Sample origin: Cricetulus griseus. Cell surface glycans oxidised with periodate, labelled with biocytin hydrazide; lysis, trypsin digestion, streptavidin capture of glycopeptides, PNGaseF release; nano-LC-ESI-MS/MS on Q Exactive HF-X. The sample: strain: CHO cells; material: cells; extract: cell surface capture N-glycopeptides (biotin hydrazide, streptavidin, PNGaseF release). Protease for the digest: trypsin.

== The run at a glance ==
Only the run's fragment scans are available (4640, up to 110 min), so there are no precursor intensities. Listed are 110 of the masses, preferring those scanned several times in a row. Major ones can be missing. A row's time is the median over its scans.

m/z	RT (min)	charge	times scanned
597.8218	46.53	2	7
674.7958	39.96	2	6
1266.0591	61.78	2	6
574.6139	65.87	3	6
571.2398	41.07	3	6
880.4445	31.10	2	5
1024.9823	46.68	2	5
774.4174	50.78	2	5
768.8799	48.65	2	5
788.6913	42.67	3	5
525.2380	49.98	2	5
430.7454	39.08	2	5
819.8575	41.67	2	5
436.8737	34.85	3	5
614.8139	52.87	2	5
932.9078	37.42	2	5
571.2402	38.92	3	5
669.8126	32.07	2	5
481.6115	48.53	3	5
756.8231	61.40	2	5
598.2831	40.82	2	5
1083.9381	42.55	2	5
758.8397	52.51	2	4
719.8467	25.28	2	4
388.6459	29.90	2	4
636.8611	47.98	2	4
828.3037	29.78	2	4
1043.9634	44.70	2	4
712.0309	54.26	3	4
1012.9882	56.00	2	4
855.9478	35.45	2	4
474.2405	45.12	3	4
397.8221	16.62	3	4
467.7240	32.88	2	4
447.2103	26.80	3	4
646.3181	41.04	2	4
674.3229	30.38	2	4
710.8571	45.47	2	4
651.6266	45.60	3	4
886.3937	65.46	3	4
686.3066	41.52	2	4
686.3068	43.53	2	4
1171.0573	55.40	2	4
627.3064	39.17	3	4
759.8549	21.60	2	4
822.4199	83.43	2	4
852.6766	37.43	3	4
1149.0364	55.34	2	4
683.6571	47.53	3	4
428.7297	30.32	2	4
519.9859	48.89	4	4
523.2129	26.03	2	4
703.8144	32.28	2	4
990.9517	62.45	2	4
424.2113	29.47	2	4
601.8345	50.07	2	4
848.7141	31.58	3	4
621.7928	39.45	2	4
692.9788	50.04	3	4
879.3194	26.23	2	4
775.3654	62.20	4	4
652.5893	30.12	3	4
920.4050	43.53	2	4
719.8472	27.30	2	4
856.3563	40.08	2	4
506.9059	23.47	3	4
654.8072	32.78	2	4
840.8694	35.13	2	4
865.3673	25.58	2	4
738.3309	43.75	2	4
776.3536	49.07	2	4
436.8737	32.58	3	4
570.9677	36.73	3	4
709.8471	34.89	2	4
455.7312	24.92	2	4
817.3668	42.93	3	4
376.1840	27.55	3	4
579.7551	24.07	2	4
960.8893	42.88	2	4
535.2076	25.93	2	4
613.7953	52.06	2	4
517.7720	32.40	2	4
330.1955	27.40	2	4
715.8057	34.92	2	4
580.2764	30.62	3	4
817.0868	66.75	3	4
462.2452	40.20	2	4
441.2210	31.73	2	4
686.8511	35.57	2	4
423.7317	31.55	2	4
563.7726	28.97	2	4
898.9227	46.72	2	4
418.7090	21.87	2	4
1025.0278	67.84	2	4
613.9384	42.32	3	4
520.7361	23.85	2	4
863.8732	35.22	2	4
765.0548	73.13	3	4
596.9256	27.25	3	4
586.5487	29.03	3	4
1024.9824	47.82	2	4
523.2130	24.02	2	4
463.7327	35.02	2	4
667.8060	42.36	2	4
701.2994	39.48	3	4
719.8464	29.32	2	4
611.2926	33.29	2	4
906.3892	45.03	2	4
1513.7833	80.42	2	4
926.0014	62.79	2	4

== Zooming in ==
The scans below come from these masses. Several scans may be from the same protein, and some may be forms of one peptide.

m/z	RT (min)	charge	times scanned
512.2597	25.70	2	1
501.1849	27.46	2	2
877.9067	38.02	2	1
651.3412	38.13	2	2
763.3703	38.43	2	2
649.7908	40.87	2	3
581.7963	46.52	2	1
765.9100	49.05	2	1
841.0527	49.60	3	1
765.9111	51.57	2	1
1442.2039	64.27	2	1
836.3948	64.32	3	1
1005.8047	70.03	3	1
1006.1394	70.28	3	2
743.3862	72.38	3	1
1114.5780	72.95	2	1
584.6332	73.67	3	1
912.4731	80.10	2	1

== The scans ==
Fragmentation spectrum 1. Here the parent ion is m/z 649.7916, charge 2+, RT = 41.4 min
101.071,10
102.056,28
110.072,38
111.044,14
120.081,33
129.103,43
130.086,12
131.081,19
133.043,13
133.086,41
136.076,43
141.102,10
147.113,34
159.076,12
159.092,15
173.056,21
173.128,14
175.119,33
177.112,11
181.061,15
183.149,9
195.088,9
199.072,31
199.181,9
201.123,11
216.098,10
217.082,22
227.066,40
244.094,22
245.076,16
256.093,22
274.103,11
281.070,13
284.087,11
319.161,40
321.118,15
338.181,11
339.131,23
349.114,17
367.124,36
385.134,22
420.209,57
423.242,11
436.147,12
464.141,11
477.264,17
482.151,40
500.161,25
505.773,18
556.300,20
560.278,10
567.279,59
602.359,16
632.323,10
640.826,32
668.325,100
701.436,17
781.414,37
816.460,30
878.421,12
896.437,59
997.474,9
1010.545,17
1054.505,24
Sequences that fit: {"EN[+0.9840]GTN[+0.9840]LTFTGDK": "high"}
Assigned peaks:
102.056: a(1)
120.081: F immonium
129.103: y(1)-18
130.086: y(1)-17
131.081: internal-GT-28
147.113: y(1)
159.076: internal-GT
173.056: internal-N[+0.9840]G
217.082: a(2)
227.066: b(2)-18
245.076: b(2)
274.103: a(3)
284.087: b(3)-18
319.161: y(3)
385.134: b(4)-18
420.209: y(4)
500.161: b(5)-18
567.279: y(5)
668.325: y(6)
781.414: y(7)
878.421: y(8)-18
896.437: y(8)
1054.505: y(10)

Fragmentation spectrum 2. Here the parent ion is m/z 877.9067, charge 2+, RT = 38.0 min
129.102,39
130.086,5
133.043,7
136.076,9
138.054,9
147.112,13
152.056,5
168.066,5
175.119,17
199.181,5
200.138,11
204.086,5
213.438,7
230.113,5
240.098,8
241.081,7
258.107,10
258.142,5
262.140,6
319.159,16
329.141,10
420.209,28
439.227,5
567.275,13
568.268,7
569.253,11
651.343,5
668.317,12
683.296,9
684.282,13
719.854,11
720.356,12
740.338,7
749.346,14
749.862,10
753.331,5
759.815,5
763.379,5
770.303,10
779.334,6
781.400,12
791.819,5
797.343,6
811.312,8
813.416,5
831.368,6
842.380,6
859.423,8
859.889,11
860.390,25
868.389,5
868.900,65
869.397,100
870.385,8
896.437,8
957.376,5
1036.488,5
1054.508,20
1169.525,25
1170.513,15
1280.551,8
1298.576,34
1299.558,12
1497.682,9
Compared with scan 1, the neutral mass is about 456.23 Da heavier. Shared peaks include scan 1's y(1), y(3), y(4), y(5), y(6), y(7), y(8) and y(10).
Sequences that fit: {"QEAKEN[+0.9840]GTN[+0.9840]LTFTGDK": "high"}
Assigned peaks:
129.102: y(1)-18
130.086: y(1)-17
147.112: y(1)
200.138: internal-AK
230.113: a(2)
240.098: b(2)-18
241.081: b(2)-17
258.107: b(2)
258.142: internal-KE
262.140: y(2)
319.159: y(3)
329.141: b(3)
420.209: y(4)
439.227: b(4)-18
567.275: y(5)
568.268: b(5)-18
569.253: b(5)-17
668.317: y(6)
683.296: b(6)-18
684.282: b(6)-17
740.338: y(14)-18^2
749.346: y(14)^2
763.379: y(7)-18
781.400: y(7)
868.900: p-18^2
869.397: p-17^2
896.437: y(8)
957.376: b(9)-17
1036.488: y(10)-18
1054.508: y(10)
1169.525: y(11)
1170.513: b(11)-18
1280.551: y(12)-18
1298.576: y(12)
1497.682: y(14)

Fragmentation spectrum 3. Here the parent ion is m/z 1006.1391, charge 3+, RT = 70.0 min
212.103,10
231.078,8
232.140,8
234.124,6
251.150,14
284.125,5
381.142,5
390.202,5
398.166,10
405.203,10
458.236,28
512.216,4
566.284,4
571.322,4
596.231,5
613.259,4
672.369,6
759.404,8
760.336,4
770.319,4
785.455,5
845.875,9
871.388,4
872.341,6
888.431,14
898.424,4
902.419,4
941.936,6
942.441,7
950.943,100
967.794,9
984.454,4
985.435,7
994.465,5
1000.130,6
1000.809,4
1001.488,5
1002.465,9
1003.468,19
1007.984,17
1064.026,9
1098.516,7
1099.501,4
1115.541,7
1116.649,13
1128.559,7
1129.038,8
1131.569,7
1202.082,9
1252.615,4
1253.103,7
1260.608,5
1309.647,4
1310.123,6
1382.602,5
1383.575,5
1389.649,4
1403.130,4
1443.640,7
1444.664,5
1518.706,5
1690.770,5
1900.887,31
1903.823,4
Sequences that fit: {"NPGENTFELIPLGDEEEKN[+0.9840]ESTLPEGR isolated at M+1": "fairly high"}
Assigned peaks:
212.103: b(2)
232.140: y(2)
284.125: internal-PGE
381.142: b(4)-17
390.202: internal-FEL
398.166: b(4)
458.236: y(4)
512.216: b(5)
566.284: y(10)^2
571.322: y(5)
596.231: b(6)-17
613.259: b(6)
672.369: y(6)
759.404: y(7)
760.336: b(7)
845.875: y(15)^2
872.341: b(8)-17
888.431: y(8)
902.419: y(16)^2
941.936: y(17)-18^2
942.441: y(17)-17^2
950.943: y(17)^2
967.794: y(26)^3
984.454: b(9)-18
985.435: b(9)-17
1000.130: p-17^3
1002.465: b(9)
1003.468: y(9)
1064.026: y(19)^2
1098.516: b(10)-17
1115.541: b(10)
1128.559: y(20)^2
1131.569: y(10)
1202.082: y(21)^2
1252.615: y(22)^2
1260.608: y(11)
1309.647: y(23)^2
1389.649: y(12)
1518.706: y(13)
1690.770: y(15)
1900.887: y(17)

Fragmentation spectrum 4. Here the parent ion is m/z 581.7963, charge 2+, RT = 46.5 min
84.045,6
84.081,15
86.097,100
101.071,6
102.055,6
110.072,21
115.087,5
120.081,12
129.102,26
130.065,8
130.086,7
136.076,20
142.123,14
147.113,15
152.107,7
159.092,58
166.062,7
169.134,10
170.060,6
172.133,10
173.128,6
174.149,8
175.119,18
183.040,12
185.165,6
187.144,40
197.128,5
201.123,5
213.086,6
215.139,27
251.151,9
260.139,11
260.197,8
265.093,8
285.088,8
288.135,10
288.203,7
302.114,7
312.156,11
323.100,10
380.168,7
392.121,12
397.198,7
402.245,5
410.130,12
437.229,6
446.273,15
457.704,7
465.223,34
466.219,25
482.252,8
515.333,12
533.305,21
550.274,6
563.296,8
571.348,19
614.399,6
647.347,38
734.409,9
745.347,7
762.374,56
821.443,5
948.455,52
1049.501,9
Sequences that fit: {"LTWN[+0.9840]NSGTLR": "high"}
Assigned peaks:
86.097: L/I immonium
159.092: W immonium
175.119: y(1)
187.144: a(2)
197.128: b(2)-18
215.139: b(2)
260.139: internal-TW-28
288.135: internal-TW
288.203: y(2)
302.114: internal-WN[+0.9840]
446.273: y(4)
466.219: y(8)-17^2
533.305: y(5)
647.347: y(6)
745.347: y(7)-17
762.374: y(7)
948.455: y(8)
1049.501: y(9)

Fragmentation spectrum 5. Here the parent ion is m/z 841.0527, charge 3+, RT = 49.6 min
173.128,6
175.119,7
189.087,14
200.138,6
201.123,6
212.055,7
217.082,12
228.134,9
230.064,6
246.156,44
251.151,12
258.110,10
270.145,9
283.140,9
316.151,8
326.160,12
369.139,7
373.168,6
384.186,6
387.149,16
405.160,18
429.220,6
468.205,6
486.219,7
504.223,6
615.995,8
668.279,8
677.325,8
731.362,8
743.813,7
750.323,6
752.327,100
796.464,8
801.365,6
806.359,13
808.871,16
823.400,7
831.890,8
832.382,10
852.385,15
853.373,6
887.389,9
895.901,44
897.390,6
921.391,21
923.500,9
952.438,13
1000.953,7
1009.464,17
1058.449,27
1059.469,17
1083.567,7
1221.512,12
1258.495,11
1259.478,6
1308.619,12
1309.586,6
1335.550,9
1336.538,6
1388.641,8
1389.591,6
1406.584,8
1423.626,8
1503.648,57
Sequences that fit: {"TSSEVNLSSLPANYHN[+0.9840]ETNTDAR": "high"}
Assigned peaks:
173.128: internal-LS-28
175.119: y(1)
189.087: b(2)
200.138: internal-NL-28
201.123: internal-LS
217.082: internal-SE
228.134: internal-NL
246.156: y(2)
258.110: b(3)-18
283.140: internal-PAN
316.151: internal-SEV
387.149: b(4)-18
405.160: b(4)
486.219: b(5)-18
668.279: y(11)^2
677.325: y(6)
731.362: b(7)
743.813: y(13)-17^2
752.327: y(13)^2
801.365: b(8)-17
806.359: y(7)
808.871: y(14)^2
852.385: y(15)^2
887.389: y(16)-17^2
895.901: y(16)^2
921.391: y(8)
952.438: y(17)^2
1000.953: y(18)-17^2
1009.464: y(18)^2
1058.449: y(9)
1221.512: y(10)
1335.550: y(11)
1406.584: y(12)
1503.648: y(13)

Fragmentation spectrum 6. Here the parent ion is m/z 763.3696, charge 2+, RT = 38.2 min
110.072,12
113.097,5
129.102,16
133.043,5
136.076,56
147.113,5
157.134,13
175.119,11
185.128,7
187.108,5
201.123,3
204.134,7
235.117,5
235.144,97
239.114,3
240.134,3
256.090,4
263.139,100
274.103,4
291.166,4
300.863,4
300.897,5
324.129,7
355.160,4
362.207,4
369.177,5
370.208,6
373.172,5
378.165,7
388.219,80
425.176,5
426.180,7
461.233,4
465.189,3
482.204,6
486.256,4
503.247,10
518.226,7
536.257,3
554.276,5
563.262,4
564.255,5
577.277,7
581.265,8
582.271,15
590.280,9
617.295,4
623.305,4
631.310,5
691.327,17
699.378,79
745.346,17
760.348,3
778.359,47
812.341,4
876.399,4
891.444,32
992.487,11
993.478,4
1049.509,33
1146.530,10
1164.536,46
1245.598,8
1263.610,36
Sequences that fit: {"VYVN[+0.9840]GTLSTSDPSGK": "high"}
Assigned peaks:
129.102: y(1)-18
136.076: Y immonium
147.113: y(1)
187.108: y(2)-17
201.123: internal-LS
204.134: y(2)
235.144: a(2)
263.139: b(2)
274.103: internal-N[+0.9840]GT
291.166: y(3)
362.207: b(3)
370.208: y(4)-18
373.172: internal-VN[+0.9840]GT
378.165: internal-YVN[+0.9840]
388.219: y(4)
503.247: y(5)
590.280: y(6)
617.295: b(6)-18
623.305: y(13)-18^2
691.327: y(7)
760.348: y(8)-18
778.359: y(8)
891.444: y(9)
992.487: y(10)
1049.509: y(11)
1146.530: y(12)-18
1164.536: y(12)
1245.598: y(13)-18
1263.610: y(13)

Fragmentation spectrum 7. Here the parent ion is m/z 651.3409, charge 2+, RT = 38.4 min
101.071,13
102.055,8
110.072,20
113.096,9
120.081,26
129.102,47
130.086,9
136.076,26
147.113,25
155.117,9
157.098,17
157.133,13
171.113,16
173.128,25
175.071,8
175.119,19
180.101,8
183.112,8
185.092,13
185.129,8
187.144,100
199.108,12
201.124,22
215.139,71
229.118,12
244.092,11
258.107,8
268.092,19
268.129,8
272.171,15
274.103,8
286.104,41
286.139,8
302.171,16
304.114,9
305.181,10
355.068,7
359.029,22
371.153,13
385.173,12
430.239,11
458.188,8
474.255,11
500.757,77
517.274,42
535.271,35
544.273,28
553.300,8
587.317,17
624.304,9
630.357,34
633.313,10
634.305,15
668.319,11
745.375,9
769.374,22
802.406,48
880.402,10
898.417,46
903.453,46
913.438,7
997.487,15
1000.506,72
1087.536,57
Sequences that fit: {"TLSPTGN[+0.9840]ISSAPR": "high"}
Assigned peaks:
157.098: internal-SP-28
171.113: internal-PT-28
173.128: internal-LS-28
175.071: internal-SS
175.119: y(1)
183.112: internal-LS-18
185.092: internal-SP
187.144: a(2)
199.108: internal-PT
201.124: internal-LS
215.139: b(2)
229.118: internal-N[+0.9840]I
268.129: internal-SPT-18
272.171: y(2)
274.103: internal-TGN[+0.9840]
286.139: internal-SPT
302.171: b(3)
371.153: internal-PTGN[+0.9840]
430.239: y(4)
500.757: y(10)^2
517.274: y(5)
535.271: y(11)-18^2
544.273: y(11)^2
630.357: y(6)
802.406: y(8)
903.453: y(9)
1000.506: y(10)
1087.536: y(11)

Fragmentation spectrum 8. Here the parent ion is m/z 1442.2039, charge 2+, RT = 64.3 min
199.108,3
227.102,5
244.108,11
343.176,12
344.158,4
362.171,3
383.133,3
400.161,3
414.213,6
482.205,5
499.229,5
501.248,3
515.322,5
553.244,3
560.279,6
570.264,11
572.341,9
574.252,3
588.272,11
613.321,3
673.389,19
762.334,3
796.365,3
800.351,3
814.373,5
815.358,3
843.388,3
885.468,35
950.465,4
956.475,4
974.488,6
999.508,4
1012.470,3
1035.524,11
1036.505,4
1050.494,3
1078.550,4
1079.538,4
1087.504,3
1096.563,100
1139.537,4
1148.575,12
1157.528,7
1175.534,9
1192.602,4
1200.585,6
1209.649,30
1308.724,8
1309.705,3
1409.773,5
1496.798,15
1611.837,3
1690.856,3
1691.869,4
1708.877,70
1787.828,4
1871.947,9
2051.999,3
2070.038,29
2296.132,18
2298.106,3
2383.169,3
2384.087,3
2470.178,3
Sequences that fit: {"GWVASSPEPTYPN[+0.9840]STVLPNPDTGPTGIK": "high"}
Assigned peaks:
199.108: internal-PT
227.102: internal-PE
244.108: b(2)
343.176: b(3)
344.158: internal-PTY-18
362.171: internal-PTY
414.213: b(4)
501.248: b(5)
515.322: y(5)
560.279: a(6)
570.264: b(6)-18
572.341: y(6)
574.252: internal-PTYPN[+0.9840]
588.272: b(6)
613.321: internal-PN[+0.9840]STVL
673.389: y(7)
796.365: b(8)-18
814.373: b(8)
885.468: y(9)
999.508: y(10)
1012.470: b(10)
1035.524: y(20)^2
1078.550: y(11)-18
1079.538: y(11)-17
1096.563: y(11)
1148.575: y(22)^2
1157.528: b(11)-18
1175.534: b(11)
1209.649: y(12)
1308.724: y(13)
1409.773: y(14)
1496.798: y(15)
1611.837: y(16)
1690.856: y(17)-18
1691.869: y(17)-17
1708.877: y(17)
1787.828: b(17)
1871.947: y(18)
2070.038: y(20)
2296.132: y(22)
2383.169: y(23)
2470.178: y(24)

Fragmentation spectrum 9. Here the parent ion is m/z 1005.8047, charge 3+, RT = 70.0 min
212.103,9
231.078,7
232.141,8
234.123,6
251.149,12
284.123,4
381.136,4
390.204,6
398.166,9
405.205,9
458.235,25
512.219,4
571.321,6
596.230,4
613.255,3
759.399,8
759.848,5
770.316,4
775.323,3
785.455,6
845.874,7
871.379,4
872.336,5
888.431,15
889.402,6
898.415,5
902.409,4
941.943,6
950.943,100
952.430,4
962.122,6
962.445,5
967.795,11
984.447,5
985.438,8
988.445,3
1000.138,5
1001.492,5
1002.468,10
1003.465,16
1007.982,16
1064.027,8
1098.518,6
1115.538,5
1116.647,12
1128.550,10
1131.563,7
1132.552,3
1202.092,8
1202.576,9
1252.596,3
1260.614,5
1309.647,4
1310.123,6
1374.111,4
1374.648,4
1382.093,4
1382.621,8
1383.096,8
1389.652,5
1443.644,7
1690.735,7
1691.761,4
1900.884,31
Sequences that fit: {"NPGENTFELIPLGDEEEKN[+0.9840]ESTLPEGR": "high"}
Assigned peaks:
212.103: b(2)
232.141: y(2)
284.123: internal-PGE
381.136: b(4)-17
390.204: internal-FEL
398.166: b(4)
458.235: y(4)
512.219: b(5)
571.321: y(5)
596.230: b(6)-17
613.255: b(6)
759.399: y(7)
759.848: y(13)^2
845.874: y(15)^2
872.336: b(8)-17
888.431: y(8)
902.409: y(16)^2
941.943: y(17)-18^2
950.943: y(17)^2
967.795: y(26)^3
984.447: b(9)-18
985.438: b(9)-17
1000.138: p-17^3
1002.468: b(9)
1003.465: y(9)
1064.027: y(19)^2
1098.518: b(10)-17
1115.538: b(10)
1128.550: y(20)^2
1131.563: y(10)
1202.092: y(21)^2
1252.596: y(22)^2
1260.614: y(11)
1309.647: y(23)^2
1389.652: y(12)
1690.735: y(15)
1900.884: y(17)

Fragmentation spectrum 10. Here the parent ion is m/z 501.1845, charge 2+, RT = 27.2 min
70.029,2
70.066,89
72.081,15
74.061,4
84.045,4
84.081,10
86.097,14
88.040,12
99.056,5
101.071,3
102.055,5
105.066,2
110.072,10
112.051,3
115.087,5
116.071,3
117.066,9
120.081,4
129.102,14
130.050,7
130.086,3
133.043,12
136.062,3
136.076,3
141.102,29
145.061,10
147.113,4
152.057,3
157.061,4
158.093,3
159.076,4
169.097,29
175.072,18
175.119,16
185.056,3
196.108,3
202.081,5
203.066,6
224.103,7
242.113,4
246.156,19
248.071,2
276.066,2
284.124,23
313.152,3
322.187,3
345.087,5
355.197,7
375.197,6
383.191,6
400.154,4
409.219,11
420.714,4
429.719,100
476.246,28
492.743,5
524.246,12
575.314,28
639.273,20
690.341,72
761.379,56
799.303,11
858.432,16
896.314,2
Sequences that fit: {"DSC[+58.0055]NDSFR": "fairly high"}
Assigned peaks:
88.040: a(1)
120.081: F immonium
158.093: y(1)-17
175.072: a(2)
175.119: y(1)
185.056: b(2)-18
203.066: b(2)
322.187: y(2)
400.154: y(6)^2
409.219: y(3)
524.246: y(4)
799.303: y(6)

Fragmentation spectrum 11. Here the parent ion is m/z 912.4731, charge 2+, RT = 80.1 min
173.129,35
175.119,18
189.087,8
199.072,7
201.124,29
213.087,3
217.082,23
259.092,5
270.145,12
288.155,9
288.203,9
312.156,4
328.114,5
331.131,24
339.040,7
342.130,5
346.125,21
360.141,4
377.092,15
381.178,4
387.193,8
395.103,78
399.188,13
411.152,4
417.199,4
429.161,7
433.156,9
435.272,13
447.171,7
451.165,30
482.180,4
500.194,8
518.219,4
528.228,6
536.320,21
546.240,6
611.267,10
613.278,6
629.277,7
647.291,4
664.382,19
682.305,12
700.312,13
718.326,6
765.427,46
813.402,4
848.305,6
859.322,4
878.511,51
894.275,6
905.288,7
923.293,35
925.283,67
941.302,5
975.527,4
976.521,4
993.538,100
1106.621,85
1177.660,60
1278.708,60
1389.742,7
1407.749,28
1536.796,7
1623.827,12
Sequences that fit: {"SLSEETALN[+0.9840]LTQTFLR": "high"}
Assigned peaks:
173.129: a(2)
175.119: y(1)
189.087: internal-SE-28
199.072: internal-SE-18
201.124: b(2)
217.082: internal-SE
259.092: internal-EE
270.145: b(3)-18
288.155: b(3)
288.203: y(2)
328.114: internal-SEE-18
342.130: internal-EET-18
346.125: internal-SEE
360.141: internal-EET
399.188: b(4)-18
417.199: b(4)
435.272: y(3)
447.171: internal-SEET
528.228: b(5)-18
536.320: y(4)
546.240: b(5)
629.277: b(6)-18
647.291: b(6)
664.382: y(5)
700.312: b(7)-18
718.326: b(7)
765.427: y(6)
813.402: b(8)-18
878.511: y(7)
975.527: y(8)-18
976.521: y(8)-17
993.538: y(8)
1106.621: y(9)
1177.660: y(10)
1278.708: y(11)
1389.742: y(12)-18
1407.749: y(12)
1536.796: y(13)
1623.827: y(14)

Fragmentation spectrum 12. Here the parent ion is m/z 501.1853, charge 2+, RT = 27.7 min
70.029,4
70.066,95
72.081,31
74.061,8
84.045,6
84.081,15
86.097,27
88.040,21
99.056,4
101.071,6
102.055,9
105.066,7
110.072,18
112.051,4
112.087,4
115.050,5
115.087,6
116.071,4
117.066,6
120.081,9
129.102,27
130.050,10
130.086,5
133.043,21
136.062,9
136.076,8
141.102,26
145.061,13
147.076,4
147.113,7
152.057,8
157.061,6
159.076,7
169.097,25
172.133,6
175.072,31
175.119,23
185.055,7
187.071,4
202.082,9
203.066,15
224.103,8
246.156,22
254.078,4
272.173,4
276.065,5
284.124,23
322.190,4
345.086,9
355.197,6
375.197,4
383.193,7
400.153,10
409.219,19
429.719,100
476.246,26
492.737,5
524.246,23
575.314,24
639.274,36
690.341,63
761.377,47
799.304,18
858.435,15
Same precursor as scan 10. Recurring here: that scan's b(2), y(1), y(2), y(3), y(4), y(6) and y(6)^2.
Sequences that fit: {"DSC[+58.0055]NDSFR": "fairly high"}
Assigned peaks:
88.040: a(1)
112.087: R-17 immonium
120.081: F immonium
175.072: a(2)
175.119: y(1)
185.055: b(2)-18
203.066: b(2)
322.190: y(2)
400.153: y(6)^2
409.219: y(3)
524.246: y(4)
799.304: y(6)

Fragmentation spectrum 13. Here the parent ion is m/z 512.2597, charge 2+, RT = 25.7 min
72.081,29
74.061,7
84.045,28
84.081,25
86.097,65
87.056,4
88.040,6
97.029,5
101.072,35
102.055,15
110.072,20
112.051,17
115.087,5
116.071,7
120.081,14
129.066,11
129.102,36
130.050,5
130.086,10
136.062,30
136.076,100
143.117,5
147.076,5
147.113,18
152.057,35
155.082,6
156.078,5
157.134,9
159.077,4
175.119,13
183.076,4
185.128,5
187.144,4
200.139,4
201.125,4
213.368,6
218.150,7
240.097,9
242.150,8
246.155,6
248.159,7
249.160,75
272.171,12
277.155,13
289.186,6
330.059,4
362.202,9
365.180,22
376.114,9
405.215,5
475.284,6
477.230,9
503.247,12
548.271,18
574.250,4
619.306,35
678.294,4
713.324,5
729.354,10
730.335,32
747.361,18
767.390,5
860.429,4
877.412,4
Sequences that fit: {"YLQAAN[+0.9840]NTK": "fairly high", "YLQAANN[+0.9840]TK": "very low"}
These differ only in where the modification sits.
Assigned peaks (best match):
74.061: T immonium
84.045: Q-17 immonium
84.081: K-17 immonium
86.097: L/I immonium
87.056: N immonium
101.072: Q immonium
129.102: y(1)-18
130.086: y(1)-17
136.076: Y immonium
147.113: y(1)
242.150: internal-LQ
248.159: y(2)
249.160: a(2)
277.155: b(2)
362.202: y(3)
365.180: y(7)-18^2
405.215: b(3)
477.230: y(4)
503.247: p-18^2
548.271: y(5)
619.306: y(6)
729.354: y(7)-18
730.335: y(7)-17
747.361: y(7)
877.412: b(8)

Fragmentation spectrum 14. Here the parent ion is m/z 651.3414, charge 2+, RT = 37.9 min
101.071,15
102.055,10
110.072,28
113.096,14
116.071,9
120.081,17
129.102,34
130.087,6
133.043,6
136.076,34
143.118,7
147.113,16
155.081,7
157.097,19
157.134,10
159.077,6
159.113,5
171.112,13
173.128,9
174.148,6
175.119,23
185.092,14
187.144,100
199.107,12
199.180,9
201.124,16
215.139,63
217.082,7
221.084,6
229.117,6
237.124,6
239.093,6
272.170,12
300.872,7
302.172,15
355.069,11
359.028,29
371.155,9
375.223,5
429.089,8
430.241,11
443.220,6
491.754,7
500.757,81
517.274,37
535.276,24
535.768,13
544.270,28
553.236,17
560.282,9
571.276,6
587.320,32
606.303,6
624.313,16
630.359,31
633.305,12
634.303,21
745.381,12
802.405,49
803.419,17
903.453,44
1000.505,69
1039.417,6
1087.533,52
Same precursor as scan 7. The peaks in common include scan 7's y(5), y(6), y(8), y(9), y(10), y(10)^2, y(11) and y(11)^2.
Sequences that fit: {"TLSPTGN[+0.9840]ISSAPR": "high"}
Assigned peaks:
157.097: internal-SP-28
159.077: internal-TG
171.112: internal-PT-28
173.128: internal-LS-28
175.119: y(1)
185.092: internal-SP
187.144: a(2)
199.107: internal-PT
201.124: internal-LS
215.139: b(2)
229.117: internal-N[+0.9840]I
272.170: y(2)
302.172: b(3)
371.155: internal-PTGN[+0.9840]
430.241: y(4)
443.220: y(9)-18^2
491.754: y(10)-18^2
500.757: y(10)^2
517.274: y(5)
544.270: y(11)^2
571.276: internal-PTGN[+0.9840]IS
630.359: y(6)
745.381: y(7)
802.405: y(8)
903.453: y(9)
1000.505: y(10)
1087.533: y(11)

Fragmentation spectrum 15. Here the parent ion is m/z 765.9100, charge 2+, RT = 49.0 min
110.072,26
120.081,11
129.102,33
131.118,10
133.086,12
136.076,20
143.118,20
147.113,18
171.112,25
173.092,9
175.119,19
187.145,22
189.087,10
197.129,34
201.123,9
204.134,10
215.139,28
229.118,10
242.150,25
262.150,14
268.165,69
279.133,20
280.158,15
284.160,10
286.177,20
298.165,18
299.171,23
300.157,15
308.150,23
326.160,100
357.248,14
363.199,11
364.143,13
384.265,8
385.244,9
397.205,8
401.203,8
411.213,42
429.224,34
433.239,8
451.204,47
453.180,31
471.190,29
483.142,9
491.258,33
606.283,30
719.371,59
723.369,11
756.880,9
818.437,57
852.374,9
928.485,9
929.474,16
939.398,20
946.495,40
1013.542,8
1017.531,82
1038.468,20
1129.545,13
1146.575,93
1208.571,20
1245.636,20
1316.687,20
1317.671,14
Sequences that fit: {"LTAVEAQVLN[+0.9840]QTSR": "high"}
Assigned peaks:
143.118: internal-AV-28
171.112: internal-AV
173.092: internal-TA
175.119: y(1)
187.145: a(2)
189.087: internal-TS
197.129: b(2)-18
201.123: internal-VE-28
215.139: b(2)
229.118: internal-VE
262.150: y(2)
268.165: b(3)-18
286.177: b(3)
299.171: internal-AQV
300.157: internal-AVE
357.248: a(4)
363.199: y(3)
385.244: b(4)
401.203: internal-TAVE
491.258: y(4)
606.283: y(5)
719.371: y(6)
818.437: y(7)
928.485: y(8)-18
929.474: y(8)-17
946.495: y(8)
1017.531: y(9)
1129.545: y(10)-17
1146.575: y(10)
1245.636: y(11)
1316.687: y(12)

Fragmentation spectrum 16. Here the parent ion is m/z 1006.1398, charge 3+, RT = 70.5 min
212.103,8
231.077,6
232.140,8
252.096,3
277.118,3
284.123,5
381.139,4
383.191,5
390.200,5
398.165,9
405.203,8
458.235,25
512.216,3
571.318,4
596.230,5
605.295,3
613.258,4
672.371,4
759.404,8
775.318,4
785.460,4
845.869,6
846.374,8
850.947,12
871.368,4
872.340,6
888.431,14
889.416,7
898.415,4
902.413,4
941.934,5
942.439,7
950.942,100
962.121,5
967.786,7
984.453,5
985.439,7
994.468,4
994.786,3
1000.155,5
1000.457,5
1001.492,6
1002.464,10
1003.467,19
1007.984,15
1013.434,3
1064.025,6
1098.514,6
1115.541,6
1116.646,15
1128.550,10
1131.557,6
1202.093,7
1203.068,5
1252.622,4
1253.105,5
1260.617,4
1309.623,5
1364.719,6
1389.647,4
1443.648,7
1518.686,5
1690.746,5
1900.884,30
Sequences that fit: {"NPGENTFELIPLGDEEEKN[+0.9840]ESTLPEGR isolated at M+1": "fairly high"}
Assigned peaks:
212.103: b(2)
232.140: y(2)
252.096: b(3)-17
277.118: internal-FE
284.123: internal-PGE
381.139: b(4)-17
383.191: internal-PLGD
390.200: internal-FEL
398.165: b(4)
458.235: y(4)
512.216: b(5)
571.318: y(5)
596.230: b(6)-17
613.258: b(6)
672.371: y(6)
759.404: y(7)
845.869: y(15)^2
846.374: y(15)^2+i
871.368: b(8)-18
872.340: b(8)-17
888.431: y(8)
902.413: y(16)^2
941.934: y(17)-18^2
942.439: y(17)-17^2
950.942: y(17)^2
967.786: y(26)^3
984.453: b(9)-18
985.439: b(9)-17
1002.464: b(9)
1003.467: y(9)
1064.025: y(19)^2
1098.514: b(10)-17
1115.541: b(10)
1128.550: y(20)^2
1131.557: y(10)
1202.093: y(21)^2
1252.622: y(22)^2
1260.617: y(11)
1309.623: y(23)^2
1389.647: y(12)
1518.686: y(13)
1690.746: y(15)
1900.884: y(17)

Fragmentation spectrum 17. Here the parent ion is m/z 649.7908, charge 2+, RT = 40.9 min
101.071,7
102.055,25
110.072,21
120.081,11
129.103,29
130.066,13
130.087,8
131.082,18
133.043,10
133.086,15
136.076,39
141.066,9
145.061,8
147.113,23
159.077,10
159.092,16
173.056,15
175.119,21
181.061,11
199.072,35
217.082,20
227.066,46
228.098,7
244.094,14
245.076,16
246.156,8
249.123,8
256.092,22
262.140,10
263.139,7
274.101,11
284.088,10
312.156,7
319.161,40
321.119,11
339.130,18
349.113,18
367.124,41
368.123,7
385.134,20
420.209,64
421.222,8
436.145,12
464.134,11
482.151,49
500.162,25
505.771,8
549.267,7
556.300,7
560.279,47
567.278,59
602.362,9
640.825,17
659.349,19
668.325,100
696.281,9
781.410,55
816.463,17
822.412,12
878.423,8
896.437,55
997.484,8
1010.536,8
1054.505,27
The same precursor as scan 1. Recurring here: scan 1's y(1), y(3), y(4), y(5), y(6), y(7), y(8) and y(10).
Sequences that fit: {"EN[+0.9840]GTN[+0.9840]LTFTGDK": "high"}
Assigned peaks:
102.055: a(1)
120.081: F immonium
129.103: y(1)-18
130.087: y(1)-17
131.082: internal-GT-28
141.066: internal-GT-18
145.061: internal-N[+0.9840]G-28
147.113: y(1)
159.077: internal-GT
173.056: internal-N[+0.9840]G
217.082: a(2)
227.066: b(2)-18
245.076: b(2)
249.123: internal-TF
262.140: y(2)
274.101: a(3)
284.088: b(3)-18
319.161: y(3)
385.134: b(4)-18
420.209: y(4)
500.162: b(5)-18
549.267: y(5)-18
567.278: y(5)
668.325: y(6)
781.410: y(7)
878.423: y(8)-18
896.437: y(8)
997.484: y(9)
1054.505: y(10)

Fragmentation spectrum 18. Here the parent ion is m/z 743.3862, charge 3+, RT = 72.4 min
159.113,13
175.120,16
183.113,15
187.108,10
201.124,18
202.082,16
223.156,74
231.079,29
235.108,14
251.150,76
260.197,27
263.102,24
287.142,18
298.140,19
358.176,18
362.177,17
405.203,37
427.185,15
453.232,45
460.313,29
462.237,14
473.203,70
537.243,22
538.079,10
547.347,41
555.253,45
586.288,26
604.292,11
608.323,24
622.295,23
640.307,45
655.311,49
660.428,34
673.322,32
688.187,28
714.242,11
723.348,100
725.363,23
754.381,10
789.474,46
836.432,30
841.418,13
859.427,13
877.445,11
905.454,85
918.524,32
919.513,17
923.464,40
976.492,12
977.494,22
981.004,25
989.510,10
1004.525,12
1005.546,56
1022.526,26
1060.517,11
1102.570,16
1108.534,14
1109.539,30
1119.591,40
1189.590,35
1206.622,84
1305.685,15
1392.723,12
Sequences that fit: {"HIPPYN[+0.9840]LSVSNSEELSSILK": "high"}
Assigned peaks:
159.113: internal-SV-28
183.113: internal-LS-18
187.108: internal-SV
201.124: internal-LS
202.082: internal-SN
223.156: a(2)
251.150: b(2)
260.197: y(2)
358.176: internal-PPY
362.177: b(6)^2
453.232: b(8)-18^2
460.313: y(4)
462.237: b(8)^2
473.203: internal-PPYN[+0.9840]
547.347: y(5)
586.288: internal-PPYN[+0.9840]L
608.323: b(5)
660.428: y(6)
673.322: internal-PPYN[+0.9840]LS
723.348: b(6)
789.474: y(7)
836.432: b(7)
905.454: b(8)-18
918.524: y(8)
923.464: b(8)
989.510: y(18)^2
1004.525: b(9)-18
1005.546: y(9)
1022.526: b(9)
1102.570: y(10)-17
1119.591: y(10)
1189.590: y(11)-17
1206.622: y(11)
1305.685: y(12)
1392.723: y(13)

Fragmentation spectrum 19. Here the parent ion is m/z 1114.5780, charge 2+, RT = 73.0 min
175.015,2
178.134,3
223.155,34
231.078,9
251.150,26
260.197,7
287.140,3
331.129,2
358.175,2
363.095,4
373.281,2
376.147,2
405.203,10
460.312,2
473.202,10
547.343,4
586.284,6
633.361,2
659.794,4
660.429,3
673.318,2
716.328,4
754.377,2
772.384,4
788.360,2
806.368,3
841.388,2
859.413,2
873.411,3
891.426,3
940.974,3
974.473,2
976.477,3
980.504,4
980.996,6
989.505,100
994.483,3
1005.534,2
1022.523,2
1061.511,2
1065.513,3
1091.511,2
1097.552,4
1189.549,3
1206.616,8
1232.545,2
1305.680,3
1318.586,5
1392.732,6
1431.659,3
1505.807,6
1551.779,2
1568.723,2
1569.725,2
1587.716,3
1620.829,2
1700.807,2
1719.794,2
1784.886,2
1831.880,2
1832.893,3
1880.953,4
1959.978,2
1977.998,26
The same neutral mass as scan 18, at another charge. Shared peaks include scan 18's y(4), y(5), y(6), y(9), y(11), y(12), y(13) and y(18)^2.
Sequences that fit: {"HIPPYN[+0.9840]LSVSNSEELSSILK": "high"}
Assigned peaks:
223.155: a(2)
251.150: b(2)
260.197: y(2)
358.175: internal-PPY
373.281: y(3)
376.147: internal-PYN[+0.9840]
460.312: y(4)
473.202: internal-PPYN[+0.9840]
547.343: y(5)
586.284: internal-PPYN[+0.9840]L
660.429: y(6)
673.318: internal-PPYN[+0.9840]LS
940.974: y(17)^2
976.477: b(18)-17^2
980.504: y(18)-18^2
980.996: y(18)-17^2
989.505: y(18)^2
1005.534: y(9)
1022.523: b(9)
1206.616: y(11)
1305.680: y(12)
1392.732: y(13)
1505.807: y(14)
1568.723: b(14)
1569.725: b(14)+i
1620.829: y(15)
1880.953: y(17)
1959.978: y(18)-18
1977.998: y(18)

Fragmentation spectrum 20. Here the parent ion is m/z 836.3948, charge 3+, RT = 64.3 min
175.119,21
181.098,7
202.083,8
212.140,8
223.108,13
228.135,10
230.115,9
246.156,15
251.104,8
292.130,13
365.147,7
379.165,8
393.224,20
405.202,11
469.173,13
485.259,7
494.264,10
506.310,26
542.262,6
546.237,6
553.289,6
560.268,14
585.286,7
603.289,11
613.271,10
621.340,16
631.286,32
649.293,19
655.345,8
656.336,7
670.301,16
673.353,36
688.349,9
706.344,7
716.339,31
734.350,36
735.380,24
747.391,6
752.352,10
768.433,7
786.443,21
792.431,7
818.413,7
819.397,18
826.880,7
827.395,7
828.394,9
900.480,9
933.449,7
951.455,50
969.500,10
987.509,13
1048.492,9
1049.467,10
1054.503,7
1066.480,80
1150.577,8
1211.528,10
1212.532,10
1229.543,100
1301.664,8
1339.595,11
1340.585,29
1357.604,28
Sequences that fit: {"SDKTQILNSYQYN[+0.9840]DTNDLFAR": "high"}
Assigned peaks:
175.119: y(1)
202.083: internal-NS
223.108: internal-SY-28
228.135: internal-LN
230.115: internal-TQ
246.156: y(2)
251.104: internal-SY
292.130: internal-YQ
365.147: internal-NSY
379.165: internal-SYQ
393.224: y(3)
485.259: b(9)-18^2
494.264: b(9)^2
506.310: y(4)
542.262: b(5)-18
560.268: b(5)
621.340: y(5)
655.345: b(6)-18
670.301: y(11)-18^2
673.353: b(6)
735.380: y(6)
768.433: b(7)-18
786.443: b(7)
818.413: y(7)-18
819.397: y(7)-17
900.480: b(8)
933.449: y(8)-18
951.455: y(8)
969.500: b(9)-18
987.509: b(9)
1066.480: y(9)
1150.577: b(10)
1211.528: y(10)-18
1212.532: y(10)-18+i
1229.543: y(10)
1339.595: y(11)-18
1340.585: y(11)-17
1357.604: y(11)

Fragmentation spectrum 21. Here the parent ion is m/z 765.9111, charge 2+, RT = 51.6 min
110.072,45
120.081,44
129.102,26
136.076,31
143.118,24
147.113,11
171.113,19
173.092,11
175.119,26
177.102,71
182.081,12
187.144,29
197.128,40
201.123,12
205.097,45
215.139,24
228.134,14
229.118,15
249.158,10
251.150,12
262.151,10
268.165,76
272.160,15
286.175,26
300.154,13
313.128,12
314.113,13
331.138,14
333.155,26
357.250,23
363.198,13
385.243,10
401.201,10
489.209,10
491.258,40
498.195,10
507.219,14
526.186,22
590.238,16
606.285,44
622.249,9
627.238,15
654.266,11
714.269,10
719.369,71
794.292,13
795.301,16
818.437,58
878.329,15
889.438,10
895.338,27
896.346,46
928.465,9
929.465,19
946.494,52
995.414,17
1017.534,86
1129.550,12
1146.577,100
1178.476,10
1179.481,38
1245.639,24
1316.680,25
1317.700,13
The same precursor as scan 15, but 3 min later. The peaks in common include that scan's y(5), y(6), y(7), y(8), y(9), y(10), y(11) and y(12).
Sequences that fit: {"LTAVEAQVLN[+0.9840]QTSR": "high"}
Assigned peaks:
143.118: internal-AV-28
171.113: internal-AV
173.092: internal-TA
175.119: y(1)
187.144: a(2)
197.128: b(2)-18
201.123: internal-VE-28
215.139: b(2)
228.134: internal-QV
229.118: internal-VE
262.151: y(2)
268.165: b(3)-18
272.160: internal-TAV
286.175: b(3)
300.154: internal-AVE
357.250: a(4)
363.198: y(3)
385.243: b(4)
401.201: internal-TAVE
491.258: y(4)
606.285: y(5)
719.369: y(6)
818.437: y(7)
929.465: y(8)-17
946.494: y(8)
1017.534: y(9)
1129.550: y(10)-17
1146.577: y(10)
1245.639: y(11)
1316.680: y(12)

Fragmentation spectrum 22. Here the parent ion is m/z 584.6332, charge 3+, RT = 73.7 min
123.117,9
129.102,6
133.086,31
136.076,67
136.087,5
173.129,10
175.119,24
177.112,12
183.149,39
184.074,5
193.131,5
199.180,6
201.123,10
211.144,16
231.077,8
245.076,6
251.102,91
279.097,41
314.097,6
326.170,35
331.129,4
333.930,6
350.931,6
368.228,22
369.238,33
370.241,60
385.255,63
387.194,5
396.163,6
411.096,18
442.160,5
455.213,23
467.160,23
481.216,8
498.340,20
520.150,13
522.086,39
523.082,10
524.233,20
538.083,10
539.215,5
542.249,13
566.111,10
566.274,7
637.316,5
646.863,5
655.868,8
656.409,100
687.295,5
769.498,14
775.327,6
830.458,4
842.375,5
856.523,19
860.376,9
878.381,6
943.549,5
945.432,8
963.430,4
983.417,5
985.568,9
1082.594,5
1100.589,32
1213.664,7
Sequences that fit: {"DYYPIN[+0.9840]ESLASLPLR": "high"}
Assigned peaks:
136.076: Y immonium
173.129: internal-SL-28
175.119: y(1)
183.149: internal-PI-28
193.131: y(3)^2
201.123: internal-SL
211.144: internal-PI
245.076: internal-N[+0.9840]E
251.102: a(2)
279.097: b(2)
326.170: internal-PIN[+0.9840]
368.228: y(3)-17
385.255: y(3)
442.160: b(3)
455.213: internal-PIN[+0.9840]E
498.340: y(4)
539.215: b(4)
542.249: internal-PIN[+0.9840]ES
646.863: y(12)-18^2
655.868: y(12)^2
656.409: y(6)
769.498: y(7)
856.523: y(8)
985.568: y(9)
1100.589: y(10)

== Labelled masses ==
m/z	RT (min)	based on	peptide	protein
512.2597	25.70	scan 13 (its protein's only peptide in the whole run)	YLQAAN[+0.9840]NTK (site uncertain)	Ero1b (rests on one peptide)
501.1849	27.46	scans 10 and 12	DSC[+58.0055]NDSFR	Lrrc8a
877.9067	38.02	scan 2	QEAKEN[+0.9840]GTN[+0.9840]LTFTGDK	Tmem87a
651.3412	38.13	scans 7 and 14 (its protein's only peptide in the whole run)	TLSPTGN[+0.9840]ISSAPR	SUN domain-containing protein 1 isoform 1 (A0A061I791) (rests on one peptide)
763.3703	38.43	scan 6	VYVN[+0.9840]GTLSTSDPSGK	Adhesion G-protein coupled receptor D1 (A0A061I5Q1)
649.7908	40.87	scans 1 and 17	EN[+0.9840]GTN[+0.9840]LTFTGDK	Tmem87a
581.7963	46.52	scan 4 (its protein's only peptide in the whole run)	LTWN[+0.9840]NSGTLR	Il6st (rests on one peptide)
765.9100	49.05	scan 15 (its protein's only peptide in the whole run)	LTAVEAQVLN[+0.9840]QTSR	Angpt4 (rests on one peptide)
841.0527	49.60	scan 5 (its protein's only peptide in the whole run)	TSSEVNLSSLPANYHN[+0.9840]ETNTDAR	Dkk3 (rests on one peptide)
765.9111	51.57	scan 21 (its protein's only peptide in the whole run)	LTAVEAQVLN[+0.9840]QTSR	Angpt4 (rests on one peptide)
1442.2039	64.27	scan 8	GWVASSPEPTYPN[+0.9840]STVLPNPDTGPTGIK	Lrrc8a
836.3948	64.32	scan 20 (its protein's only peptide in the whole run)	SDKTQILNSYQYN[+0.9840]DTNDLFAR	DNASE1L1 (rests on one peptide)
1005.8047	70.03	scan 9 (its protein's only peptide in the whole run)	NPGENTFELIPLGDEEEKN[+0.9840]ESTLPEGR	F2r (rests on one peptide)
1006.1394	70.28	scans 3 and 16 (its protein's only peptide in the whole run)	NPGENTFELIPLGDEEEKN[+0.9840]ESTLPEGR isolated at M+1	F2r (rests on one peptide)
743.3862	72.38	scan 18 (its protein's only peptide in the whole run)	HIPPYN[+0.9840]LSVSNSEELSSILK	Il6st (rests on one peptide)
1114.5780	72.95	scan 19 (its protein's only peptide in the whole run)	HIPPYN[+0.9840]LSVSNSEELSSILK	Il6st (rests on one peptide)
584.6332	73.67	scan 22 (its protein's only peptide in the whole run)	DYYPIN[+0.9840]ESLASLPLR	Transcription factor RelB (G3HPD2) (rests on one peptide)
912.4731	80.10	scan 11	SLSEETALN[+0.9840]LTQTFLR	Adhesion G-protein coupled receptor D1 (A0A061I5Q1)

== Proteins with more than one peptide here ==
- Scans 1, 2 and 17: 2 peptides of Transmembrane protein 87A (Tmem87a, A0A8C2LJ03). These scans cover residues 156-171 of its 560 residues.
- Scans 4, 18 and 19: 2 peptides of Interleukin-6 receptor subunit beta (Il6st, G3HHX0). These scans cover residues 220-249 of its 914 residues.
- Scans 6 and 11: 2 peptides of Adhesion G-protein coupled receptor D1 (H671_4g12853, A0A061I5Q1). These scans cover residues 218-232 and 344-359 of its 1043 residues.
- Scans 8, 10 and 12: 2 peptides of Volume-regulated anion channel subunit LRRC8A (Lrrc8a, G3IGZ4). These scans cover residues 63-98 of its 810 residues.